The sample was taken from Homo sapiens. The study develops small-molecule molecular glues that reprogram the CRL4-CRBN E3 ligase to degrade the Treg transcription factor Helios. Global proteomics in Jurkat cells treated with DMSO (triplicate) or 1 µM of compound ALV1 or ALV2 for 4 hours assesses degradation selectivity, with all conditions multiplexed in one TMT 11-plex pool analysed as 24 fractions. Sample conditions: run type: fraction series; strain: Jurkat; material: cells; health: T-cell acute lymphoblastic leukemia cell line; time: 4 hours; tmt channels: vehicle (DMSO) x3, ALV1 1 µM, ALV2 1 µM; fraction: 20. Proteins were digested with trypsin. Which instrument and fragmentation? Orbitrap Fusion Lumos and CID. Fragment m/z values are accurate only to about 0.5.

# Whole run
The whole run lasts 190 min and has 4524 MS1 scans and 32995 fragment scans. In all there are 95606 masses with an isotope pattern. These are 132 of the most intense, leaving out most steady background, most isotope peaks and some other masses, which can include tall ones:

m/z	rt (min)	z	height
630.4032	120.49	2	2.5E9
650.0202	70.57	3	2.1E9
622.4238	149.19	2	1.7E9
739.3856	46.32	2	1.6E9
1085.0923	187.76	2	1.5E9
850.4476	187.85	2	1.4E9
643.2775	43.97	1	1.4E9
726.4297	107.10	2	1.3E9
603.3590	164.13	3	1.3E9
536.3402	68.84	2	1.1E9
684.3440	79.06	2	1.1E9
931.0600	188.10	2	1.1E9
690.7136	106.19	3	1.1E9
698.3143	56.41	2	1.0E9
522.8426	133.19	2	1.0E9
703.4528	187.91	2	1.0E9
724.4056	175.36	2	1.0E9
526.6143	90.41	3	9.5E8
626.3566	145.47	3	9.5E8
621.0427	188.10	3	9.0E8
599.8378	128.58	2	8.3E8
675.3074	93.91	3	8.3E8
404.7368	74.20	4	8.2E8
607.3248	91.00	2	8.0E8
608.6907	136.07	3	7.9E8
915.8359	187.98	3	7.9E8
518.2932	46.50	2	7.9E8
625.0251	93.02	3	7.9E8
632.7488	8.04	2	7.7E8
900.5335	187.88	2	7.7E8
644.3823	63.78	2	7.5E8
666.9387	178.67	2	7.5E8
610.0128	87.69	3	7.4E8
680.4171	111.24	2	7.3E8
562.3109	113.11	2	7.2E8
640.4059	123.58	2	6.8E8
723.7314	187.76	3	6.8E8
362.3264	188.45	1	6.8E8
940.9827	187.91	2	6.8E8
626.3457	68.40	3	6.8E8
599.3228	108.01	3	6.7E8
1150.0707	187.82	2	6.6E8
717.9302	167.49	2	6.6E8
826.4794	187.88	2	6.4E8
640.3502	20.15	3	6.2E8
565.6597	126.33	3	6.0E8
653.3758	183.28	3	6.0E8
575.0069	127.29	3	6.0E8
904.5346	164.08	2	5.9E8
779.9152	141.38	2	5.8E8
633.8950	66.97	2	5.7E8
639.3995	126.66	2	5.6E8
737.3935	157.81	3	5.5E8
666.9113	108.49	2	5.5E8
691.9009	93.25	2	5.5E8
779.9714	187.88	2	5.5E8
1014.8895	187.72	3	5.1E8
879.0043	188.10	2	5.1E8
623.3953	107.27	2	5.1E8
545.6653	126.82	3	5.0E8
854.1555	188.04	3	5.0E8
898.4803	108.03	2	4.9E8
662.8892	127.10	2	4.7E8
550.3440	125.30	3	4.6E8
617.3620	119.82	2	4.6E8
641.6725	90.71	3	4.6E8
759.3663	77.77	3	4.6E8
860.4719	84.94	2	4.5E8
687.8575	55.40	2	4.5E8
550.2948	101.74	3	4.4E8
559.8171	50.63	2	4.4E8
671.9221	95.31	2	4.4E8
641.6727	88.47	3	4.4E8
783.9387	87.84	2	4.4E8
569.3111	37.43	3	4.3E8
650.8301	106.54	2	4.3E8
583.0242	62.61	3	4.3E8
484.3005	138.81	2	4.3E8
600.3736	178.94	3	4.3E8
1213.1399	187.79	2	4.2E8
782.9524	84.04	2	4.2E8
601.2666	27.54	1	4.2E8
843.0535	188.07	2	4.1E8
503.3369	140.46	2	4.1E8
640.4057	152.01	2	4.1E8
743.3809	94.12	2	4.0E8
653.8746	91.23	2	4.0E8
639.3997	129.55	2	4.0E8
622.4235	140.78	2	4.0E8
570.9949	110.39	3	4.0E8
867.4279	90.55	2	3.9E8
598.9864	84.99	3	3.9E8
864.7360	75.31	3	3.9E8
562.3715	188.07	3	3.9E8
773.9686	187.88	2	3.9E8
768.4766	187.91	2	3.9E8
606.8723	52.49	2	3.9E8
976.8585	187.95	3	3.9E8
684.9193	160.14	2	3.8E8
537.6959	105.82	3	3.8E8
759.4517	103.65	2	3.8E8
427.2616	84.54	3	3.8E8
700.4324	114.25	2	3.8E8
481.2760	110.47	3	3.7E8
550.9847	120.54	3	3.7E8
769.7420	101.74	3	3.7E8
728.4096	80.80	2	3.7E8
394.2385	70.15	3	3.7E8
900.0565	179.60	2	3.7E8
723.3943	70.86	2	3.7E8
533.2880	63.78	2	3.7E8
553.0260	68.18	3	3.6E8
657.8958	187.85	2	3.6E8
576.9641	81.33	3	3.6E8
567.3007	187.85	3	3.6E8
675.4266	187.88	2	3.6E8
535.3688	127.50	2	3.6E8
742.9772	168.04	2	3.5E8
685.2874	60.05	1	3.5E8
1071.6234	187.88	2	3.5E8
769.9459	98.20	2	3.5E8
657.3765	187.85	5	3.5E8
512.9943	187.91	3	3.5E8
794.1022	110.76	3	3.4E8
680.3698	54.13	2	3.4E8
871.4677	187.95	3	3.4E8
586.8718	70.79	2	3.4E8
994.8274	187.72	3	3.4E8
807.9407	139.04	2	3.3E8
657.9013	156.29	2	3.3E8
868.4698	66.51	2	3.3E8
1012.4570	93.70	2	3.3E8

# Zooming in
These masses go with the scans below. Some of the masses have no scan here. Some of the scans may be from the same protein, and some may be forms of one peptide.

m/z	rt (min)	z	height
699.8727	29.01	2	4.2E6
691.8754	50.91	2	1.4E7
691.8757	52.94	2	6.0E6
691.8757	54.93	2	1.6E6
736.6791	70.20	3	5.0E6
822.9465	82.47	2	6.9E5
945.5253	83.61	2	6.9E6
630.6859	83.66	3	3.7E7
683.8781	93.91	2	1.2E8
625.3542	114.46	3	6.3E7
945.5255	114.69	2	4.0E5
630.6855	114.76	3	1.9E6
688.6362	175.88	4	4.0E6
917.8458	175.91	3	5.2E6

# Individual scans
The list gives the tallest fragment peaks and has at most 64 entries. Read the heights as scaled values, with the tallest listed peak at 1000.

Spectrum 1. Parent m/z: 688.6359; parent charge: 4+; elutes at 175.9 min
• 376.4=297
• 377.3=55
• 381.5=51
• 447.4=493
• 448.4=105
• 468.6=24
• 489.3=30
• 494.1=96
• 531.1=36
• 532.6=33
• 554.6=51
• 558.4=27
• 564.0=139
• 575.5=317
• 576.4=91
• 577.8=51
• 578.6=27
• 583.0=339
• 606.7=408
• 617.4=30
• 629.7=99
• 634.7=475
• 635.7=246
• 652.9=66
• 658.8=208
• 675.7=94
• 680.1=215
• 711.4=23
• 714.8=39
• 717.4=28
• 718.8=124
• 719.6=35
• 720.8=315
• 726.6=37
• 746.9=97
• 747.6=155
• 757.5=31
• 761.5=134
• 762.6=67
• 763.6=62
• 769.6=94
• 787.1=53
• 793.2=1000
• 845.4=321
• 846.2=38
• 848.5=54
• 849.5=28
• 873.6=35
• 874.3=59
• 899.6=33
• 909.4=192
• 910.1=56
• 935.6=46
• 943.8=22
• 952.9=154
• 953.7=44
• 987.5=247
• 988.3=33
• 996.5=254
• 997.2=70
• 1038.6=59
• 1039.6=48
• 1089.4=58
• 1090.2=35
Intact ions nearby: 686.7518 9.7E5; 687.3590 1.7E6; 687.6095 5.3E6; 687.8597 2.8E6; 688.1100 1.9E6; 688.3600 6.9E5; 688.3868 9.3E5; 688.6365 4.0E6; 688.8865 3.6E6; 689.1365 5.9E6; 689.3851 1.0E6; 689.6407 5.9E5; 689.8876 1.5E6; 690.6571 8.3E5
Peak labels: 376.4 y1 +K[+229.1629], 447.4 y2 +A, 575.5 y3 +Q, 761.5 y4 +W, 848.5 y5 +S, 935.6 y6 +S, 658.8 y11(2+), 717.4 b5, 494.1 b7(2+) +LR, 634.7 b10(2+) +PAL, 718.8 b12(2+) +PA, 845.4 b15(2+) +GPV, 873.6 b16(2+) +G, 909.4 b17(2+) +A, 996.5 b19(2+) +SS, 952.9 b18(2+) or y17-H2O(2+), 377.3 y1+i, 448.4 y2+i, 576.4 y3+i, 762.6 y4+i, 849.5 y5+i
Best match: [+229.1629]-MGPAMLRPALPAGPVGASSWQAK[+229.1629] [confident]

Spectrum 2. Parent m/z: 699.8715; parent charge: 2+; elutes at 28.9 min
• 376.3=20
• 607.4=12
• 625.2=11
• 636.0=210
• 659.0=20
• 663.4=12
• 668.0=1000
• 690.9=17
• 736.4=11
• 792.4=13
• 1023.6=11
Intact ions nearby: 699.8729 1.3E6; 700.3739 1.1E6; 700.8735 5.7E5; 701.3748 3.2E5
Peak labels: 376.3 y1 +K[+229.1629], 1023.6 b6
Best match: [+229.1629]-M[+15.9949]QEM[+15.9949]LEK[+229.1629] [possible]

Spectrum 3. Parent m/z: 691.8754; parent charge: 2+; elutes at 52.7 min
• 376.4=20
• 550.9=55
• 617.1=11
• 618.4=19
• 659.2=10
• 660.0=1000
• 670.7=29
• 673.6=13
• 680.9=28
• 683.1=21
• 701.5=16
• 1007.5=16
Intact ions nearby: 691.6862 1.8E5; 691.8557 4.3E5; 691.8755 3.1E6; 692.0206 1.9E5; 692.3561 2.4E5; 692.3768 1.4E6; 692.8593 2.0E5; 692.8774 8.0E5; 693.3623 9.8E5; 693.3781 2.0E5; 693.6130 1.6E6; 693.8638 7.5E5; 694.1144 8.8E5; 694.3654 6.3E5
Peak labels: 376.4 y1 +K[+229.1629], 618.4 y3 +LE, 1007.5 b6, 683.1 precursor-H2O(2+)
Best match: [+229.1629]-M[+15.9949]QEMLEK[+229.1629] [possible]; else [+229.1629]-MQEM[+15.9949]LEK[+229.1629] [unlikely]

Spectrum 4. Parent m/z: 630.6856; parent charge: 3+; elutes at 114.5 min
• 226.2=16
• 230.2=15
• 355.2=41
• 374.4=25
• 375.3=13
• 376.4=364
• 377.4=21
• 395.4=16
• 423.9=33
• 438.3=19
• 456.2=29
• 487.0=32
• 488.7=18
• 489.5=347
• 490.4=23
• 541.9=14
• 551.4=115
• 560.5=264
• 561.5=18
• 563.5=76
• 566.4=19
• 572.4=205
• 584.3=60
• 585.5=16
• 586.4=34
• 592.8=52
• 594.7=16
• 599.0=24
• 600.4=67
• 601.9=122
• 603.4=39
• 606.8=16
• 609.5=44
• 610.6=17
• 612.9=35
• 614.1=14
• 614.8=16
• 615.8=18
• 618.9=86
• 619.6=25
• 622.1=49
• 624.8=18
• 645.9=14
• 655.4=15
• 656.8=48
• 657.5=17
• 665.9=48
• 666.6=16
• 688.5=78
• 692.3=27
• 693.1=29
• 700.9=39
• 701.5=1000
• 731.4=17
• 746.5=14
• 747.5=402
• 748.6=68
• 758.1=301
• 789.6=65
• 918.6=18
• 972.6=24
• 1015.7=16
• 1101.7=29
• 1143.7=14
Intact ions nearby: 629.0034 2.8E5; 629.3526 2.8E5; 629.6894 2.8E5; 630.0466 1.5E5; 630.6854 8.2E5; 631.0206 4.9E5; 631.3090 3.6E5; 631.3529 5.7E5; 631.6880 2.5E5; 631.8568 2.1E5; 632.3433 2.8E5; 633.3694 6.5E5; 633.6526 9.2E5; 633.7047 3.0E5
Peak labels: 376.4 y1 +K[+229.1629], 489.5 y2 +L, 560.5 y3 +A, 688.5 y4 +Q, 789.6 y5 +T, 1143.7 y8 +PQE, 600.4 b4, 747.5 b5 +M[+15.9949], 972.6 b7 +PQ, 487.0 b7(2+), 1101.7 b8 +E, 551.4 b8(2+), 601.9 b9(2+) +T, 665.9 b10(2+) +Q, 701.5 b11(2+) +A, 758.1 b12(2+) +L, 563.5 y8-H2O(2+), 572.4 y8(2+) or a4, 377.4 y1+i, 490.4 y2+i, 561.5 y3+i, 748.6 b5+i
Best match: [+229.1629]-ADALM[+15.9949]PQETQALK[+229.1629] [confident]

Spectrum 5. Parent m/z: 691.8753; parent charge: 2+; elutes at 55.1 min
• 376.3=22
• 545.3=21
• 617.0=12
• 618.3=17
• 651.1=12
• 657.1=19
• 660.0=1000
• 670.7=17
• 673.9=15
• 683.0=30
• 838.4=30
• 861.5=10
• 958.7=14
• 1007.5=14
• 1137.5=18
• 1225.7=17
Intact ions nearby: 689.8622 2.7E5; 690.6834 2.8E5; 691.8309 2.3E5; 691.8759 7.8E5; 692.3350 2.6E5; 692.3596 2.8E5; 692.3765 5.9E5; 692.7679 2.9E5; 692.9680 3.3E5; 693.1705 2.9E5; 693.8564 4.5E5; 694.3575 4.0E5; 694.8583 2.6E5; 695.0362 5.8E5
Peak labels: 376.3 y1 +K[+229.1629], 1007.5 b6, 683.0 precursor-H2O(2+)
Best match: [+229.1629]-M[+15.9949]QEMLEK[+229.1629] [possible]; else [+229.1629]-MQEM[+15.9949]LEK[+229.1629] [unlikely]; else [+229.1629]-EVSEAMMK[+229.1629] [unlikely]

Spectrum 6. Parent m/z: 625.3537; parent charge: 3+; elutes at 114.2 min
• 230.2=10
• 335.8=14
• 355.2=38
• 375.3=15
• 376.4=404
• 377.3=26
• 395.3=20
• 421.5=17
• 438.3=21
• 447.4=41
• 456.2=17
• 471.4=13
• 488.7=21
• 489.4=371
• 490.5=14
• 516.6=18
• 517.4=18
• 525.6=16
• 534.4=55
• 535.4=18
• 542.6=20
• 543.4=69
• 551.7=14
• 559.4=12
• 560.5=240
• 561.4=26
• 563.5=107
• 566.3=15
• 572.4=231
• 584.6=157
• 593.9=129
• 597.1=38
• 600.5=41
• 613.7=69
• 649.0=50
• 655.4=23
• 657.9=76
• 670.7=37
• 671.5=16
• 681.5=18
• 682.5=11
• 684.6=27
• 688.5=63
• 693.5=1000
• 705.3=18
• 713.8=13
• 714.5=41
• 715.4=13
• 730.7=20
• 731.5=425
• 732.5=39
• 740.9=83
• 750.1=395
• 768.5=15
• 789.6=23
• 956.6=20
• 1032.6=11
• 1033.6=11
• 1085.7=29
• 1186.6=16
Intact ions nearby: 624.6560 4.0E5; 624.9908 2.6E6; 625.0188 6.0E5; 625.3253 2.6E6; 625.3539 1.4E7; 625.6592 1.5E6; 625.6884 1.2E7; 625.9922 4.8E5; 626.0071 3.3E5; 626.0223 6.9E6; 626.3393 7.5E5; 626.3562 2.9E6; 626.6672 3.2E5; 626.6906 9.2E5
Compared with scan 4, the neutral mass is about 16.00 Da lighter. Recurring here: scan 4's b4, y1, y2, y3, y4 and y5. Moved by the same mass, divided by the ion's charge: scan 4's b5 to 731.5, b7 to 956.6, b8 to 1085.7, b9(2+) to 593.9, b10(2+) to 657.9.
Peak labels: 376.4 y1 +K[+229.1629], 489.4 y2 +L, 560.5 y3 +A, 688.5 y4 +Q, 789.6 y5 +T, 600.5 b4, 731.5 b5 +M, 956.6 b7 +PQ, 1085.7 b8 +E, 1186.6 b9 +T, 593.9 b9(2+), 657.9 b10(2+) +Q, 693.5 b11(2+) +A, 750.1 b12(2+) +L, 563.5 y8-H2O(2+), 534.4 b8-H2O(2+), 649.0 b10-H2O(2+), 684.6 b11-H2O(2+), 740.9 b12-H2O(2+), 572.4 y8(2+) or a4, 377.3 y1+i, 490.5 y2+i, 561.4 y3+i, 732.5 b5+i
Best match: [+229.1629]-ADALMPQETQALK[+229.1629] [confident]

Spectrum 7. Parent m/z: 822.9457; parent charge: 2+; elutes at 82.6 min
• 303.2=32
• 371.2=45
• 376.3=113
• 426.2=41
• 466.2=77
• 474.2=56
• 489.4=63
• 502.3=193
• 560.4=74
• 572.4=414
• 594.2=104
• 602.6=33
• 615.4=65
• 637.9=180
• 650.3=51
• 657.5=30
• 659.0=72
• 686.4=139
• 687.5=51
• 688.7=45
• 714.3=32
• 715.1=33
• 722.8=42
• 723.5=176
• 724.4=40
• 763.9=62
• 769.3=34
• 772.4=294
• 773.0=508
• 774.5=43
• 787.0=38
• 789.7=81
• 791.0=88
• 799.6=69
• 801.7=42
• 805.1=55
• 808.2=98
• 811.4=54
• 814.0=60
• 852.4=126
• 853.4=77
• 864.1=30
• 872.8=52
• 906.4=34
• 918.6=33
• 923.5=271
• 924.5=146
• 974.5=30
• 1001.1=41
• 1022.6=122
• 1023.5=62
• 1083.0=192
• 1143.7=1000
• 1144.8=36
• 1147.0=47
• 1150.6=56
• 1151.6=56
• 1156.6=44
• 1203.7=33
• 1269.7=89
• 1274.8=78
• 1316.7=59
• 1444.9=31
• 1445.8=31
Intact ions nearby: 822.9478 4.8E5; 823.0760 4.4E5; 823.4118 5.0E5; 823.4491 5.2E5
Relative to scan 6, this peptide measures about 229.16 Da lighter. Recurring here: that scan's y1, y2, y3 and y5. Shifted by that mass: scan 6's b4 to 371.2, b5 to 502.3.
Peak labels: 376.3 y1 +K[+229.1629], 489.4 y2 +L, 560.4 y3 +A, 789.7 y5 +TQ, 918.6 y6 +E, 1143.7 y8 +PQ, 572.4 y8(2+), 1274.8 y9 +M, 637.9 y9(2+), 371.2 b4, 502.3 b5 +M, 1156.6 b11, 1269.7 b12 +L, 772.4 y5-NH3, 474.2 a5, 814.0 precursor-H2O(2+), 1144.8 y8+i
Best match: ADALMPQETQALK[+229.1629] [confident]

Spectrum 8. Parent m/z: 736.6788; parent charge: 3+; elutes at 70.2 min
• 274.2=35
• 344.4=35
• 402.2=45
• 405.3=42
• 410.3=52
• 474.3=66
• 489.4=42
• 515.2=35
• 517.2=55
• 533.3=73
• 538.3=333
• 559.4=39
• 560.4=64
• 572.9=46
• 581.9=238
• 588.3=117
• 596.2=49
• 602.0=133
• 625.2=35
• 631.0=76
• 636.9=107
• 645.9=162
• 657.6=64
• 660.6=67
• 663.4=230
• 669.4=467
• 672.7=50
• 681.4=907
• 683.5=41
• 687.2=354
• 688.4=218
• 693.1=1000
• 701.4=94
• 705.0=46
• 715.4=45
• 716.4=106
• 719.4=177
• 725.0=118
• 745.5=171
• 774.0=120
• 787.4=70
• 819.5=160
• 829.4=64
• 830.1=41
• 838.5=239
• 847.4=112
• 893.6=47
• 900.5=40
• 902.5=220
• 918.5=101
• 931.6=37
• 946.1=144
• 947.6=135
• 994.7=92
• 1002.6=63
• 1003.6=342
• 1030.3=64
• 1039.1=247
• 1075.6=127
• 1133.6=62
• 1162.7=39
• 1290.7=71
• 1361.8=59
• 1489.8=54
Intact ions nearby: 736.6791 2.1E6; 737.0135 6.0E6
Peak labels: 405.3 y4, 533.3 y5 +Q, 719.4 y7 +GE, 847.4 y8 +Q, 918.5 y9 +A, 1133.6 y11 +SQ, 489.4 b2 +[+229.1629]-MQ, 560.4 b3 +A, 819.5 b5 +QM, 947.6 b6 +Q, 1075.6 b7 +Q, 538.3 b7(2+), 1162.7 b8 +S, 581.9 b8(2+), 1290.7 b9 +Q, 645.9 b9(2+), 1361.8 b10 +A, 681.4 b10(2+), 1489.8 b11 +Q, 745.5 b11(2+), 774.0 b12(2+) +G, 838.5 b13(2+) +E, 902.5 b14(2+) +Q, 946.1 b15(2+) +S, 1003.6 b16(2+) +D, 1039.1 b17(2+) +A, 701.4 y7-H2O, 900.5 y9-H2O, 636.9 b9-H2O(2+), 893.6 b14-H2O(2+), 994.7 b16-H2O(2+)
Best match: [+229.1629]-MQAQMQQSQAQGEQSDAL [confident]

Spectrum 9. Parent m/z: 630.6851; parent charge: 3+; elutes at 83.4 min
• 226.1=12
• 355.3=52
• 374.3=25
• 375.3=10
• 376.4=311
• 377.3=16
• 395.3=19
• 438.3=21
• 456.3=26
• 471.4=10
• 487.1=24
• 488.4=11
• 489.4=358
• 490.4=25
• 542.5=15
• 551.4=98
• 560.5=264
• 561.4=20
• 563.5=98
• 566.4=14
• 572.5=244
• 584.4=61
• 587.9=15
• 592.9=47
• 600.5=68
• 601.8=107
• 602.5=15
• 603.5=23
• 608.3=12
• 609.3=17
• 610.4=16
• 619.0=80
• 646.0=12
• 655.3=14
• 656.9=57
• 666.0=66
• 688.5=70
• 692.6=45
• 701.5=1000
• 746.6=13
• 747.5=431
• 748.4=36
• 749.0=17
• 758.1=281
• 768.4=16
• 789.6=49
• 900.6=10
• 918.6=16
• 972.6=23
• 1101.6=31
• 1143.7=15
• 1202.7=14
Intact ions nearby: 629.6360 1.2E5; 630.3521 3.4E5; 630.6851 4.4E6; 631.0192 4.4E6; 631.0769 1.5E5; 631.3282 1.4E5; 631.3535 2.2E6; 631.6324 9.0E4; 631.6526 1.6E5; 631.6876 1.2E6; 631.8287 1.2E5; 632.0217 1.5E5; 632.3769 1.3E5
The same precursor as scan 4, but 31 min earlier. Shared peaks include scan 4's b11(2+), b12(2+), y1, y2, y3, y4, y5 and y8.
Peak labels: 376.4 y1 +K[+229.1629], 489.4 y2 +L, 560.5 y3 +A, 688.5 y4 +Q, 789.6 y5 +T, 918.6 y6 +E, 1143.7 y8 +PQ, 572.5 y8(2+), 600.5 b4, 747.5 b5 +M[+15.9949], 374.3 b5(2+), 972.6 b7 +PQ, 487.1 b7(2+), 1101.6 b8 +E, 551.4 b8(2+), 1202.7 b9 +T, 601.8 b9(2+), 666.0 b10(2+) +Q, 701.5 b11(2+) +A, 758.1 b12(2+) +L, 563.5 y8-H2O(2+), 592.9 b9-H2O(2+), 656.9 b10-H2O(2+), 692.6 b11-H2O(2+), 377.3 y1+i, 490.4 y2+i, 561.4 y3+i, 748.4 b5+i
Best match: [+229.1629]-ADALM[+15.9949]PQETQALK[+229.1629] [confident]

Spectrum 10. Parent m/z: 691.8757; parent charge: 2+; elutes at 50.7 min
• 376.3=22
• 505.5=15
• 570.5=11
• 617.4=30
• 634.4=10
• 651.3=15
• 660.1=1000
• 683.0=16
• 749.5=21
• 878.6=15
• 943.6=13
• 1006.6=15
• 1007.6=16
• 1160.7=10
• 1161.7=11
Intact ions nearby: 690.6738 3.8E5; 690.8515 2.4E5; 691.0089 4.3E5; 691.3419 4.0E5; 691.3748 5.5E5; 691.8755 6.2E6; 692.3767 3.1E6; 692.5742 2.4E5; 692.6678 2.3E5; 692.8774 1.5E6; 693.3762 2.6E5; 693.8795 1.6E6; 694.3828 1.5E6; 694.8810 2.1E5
Peak labels: 376.3 y1 +K[+229.1629], 749.5 y4 +MLE, 634.4 b3 +[+229.1629]-M[+15.9949]QE, 1007.6 b6 +MLE, 617.4 b3-NH3
Best match: [+229.1629]-M[+15.9949]QEMLEK[+229.1629] [possible]; else [+229.1629]-M[+15.9949]QEEMIK[+229.1629] [unlikely]

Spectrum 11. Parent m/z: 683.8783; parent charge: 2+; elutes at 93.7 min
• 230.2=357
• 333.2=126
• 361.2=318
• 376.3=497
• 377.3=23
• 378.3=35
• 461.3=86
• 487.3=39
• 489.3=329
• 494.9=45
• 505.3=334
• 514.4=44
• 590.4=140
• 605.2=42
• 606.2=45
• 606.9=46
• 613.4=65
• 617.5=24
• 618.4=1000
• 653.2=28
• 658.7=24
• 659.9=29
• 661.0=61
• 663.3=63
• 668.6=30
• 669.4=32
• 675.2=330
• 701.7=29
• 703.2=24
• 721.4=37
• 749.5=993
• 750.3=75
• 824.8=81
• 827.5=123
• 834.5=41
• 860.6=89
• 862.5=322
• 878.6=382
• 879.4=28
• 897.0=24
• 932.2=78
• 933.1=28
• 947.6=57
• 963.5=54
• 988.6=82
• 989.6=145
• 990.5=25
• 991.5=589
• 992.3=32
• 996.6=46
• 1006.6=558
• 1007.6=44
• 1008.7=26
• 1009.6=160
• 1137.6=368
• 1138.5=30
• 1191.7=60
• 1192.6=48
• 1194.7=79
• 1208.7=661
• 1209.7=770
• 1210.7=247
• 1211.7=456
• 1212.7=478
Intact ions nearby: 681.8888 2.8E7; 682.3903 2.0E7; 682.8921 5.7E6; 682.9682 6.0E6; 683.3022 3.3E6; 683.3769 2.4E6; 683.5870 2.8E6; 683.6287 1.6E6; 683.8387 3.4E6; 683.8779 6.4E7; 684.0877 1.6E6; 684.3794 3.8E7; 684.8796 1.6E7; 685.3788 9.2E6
Peak labels: 376.3 y1 +K[+229.1629], 505.3 y2 +E, 618.4 y3 +L, 749.5 y4 +M, 878.6 y5 +E, 1006.6 y6 +Q, 361.2 b1 +[+229.1629]-M, 489.3 b2 +Q, 862.5 b5 +EML, 991.5 b6 +E, 487.3 y2-H2O, 860.6 y5-H2O, 988.6 y6-H2O, 989.6 y6-NH3, 333.2 a1, 461.3 a2, 590.4 a3, 721.4 a4, 834.5 a5, 963.5 a6, 675.2 precursor-H2O(2+), 377.3 y1+i, 750.3 y4+i, 879.4 y5+i, 990.5 y6-NH3+i, 1007.6 y6+i
Best match: [+229.1629]-MQEMLEK[+229.1629] [confident]

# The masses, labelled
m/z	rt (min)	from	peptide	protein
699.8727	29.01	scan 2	[+229.1629]-M[+15.9949]QEM[+15.9949]LEK[+229.1629] (uncertain)	SEPTIN1, if the peptide is right
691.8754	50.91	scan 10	[+229.1629]-M[+15.9949]QEMLEK[+229.1629] (uncertain)	SEPTIN1, if the peptide is right
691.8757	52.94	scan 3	[+229.1629]-M[+15.9949]QEMLEK[+229.1629] (site uncertain)	SEPTIN1
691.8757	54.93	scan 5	[+229.1629]-M[+15.9949]QEMLEK[+229.1629] (only a guess)	SEPTIN1, if the peptide is right
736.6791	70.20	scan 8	[+229.1629]-MQAQMQQSQAQGEQSDAL	SEPTIN1
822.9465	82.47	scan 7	ADALMPQETQALK[+229.1629]	SEPTIN1
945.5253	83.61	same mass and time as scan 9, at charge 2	[+229.1629]-ADALM[+15.9949]PQETQALK[+229.1629]	SEPTIN1
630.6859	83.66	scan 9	[+229.1629]-ADALM[+15.9949]PQETQALK[+229.1629]	SEPTIN1
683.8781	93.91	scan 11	[+229.1629]-MQEMLEK[+229.1629]	SEPTIN1
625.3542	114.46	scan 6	[+229.1629]-ADALMPQETQALK[+229.1629]	SEPTIN1
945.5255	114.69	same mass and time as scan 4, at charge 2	[+229.1629]-ADALM[+15.9949]PQETQALK[+229.1629]	SEPTIN1
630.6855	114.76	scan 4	[+229.1629]-ADALM[+15.9949]PQETQALK[+229.1629]	SEPTIN1
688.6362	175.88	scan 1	[+229.1629]-MGPAMLRPALPAGPVGASSWQAK[+229.1629]	GTSE1
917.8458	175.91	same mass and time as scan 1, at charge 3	[+229.1629]-MGPAMLRPALPAGPVGASSWQAK[+229.1629]	GTSE1

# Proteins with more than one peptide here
- Scans 3, 4, 6, 7, 8, 9 and 11: 3 peptides of Septin-1 (SEPTIN1, Q8WYJ6). These scans cover residues 177-189 and 348-372 of its 372 residues. Scans 2, 5 and 10 may belong here too.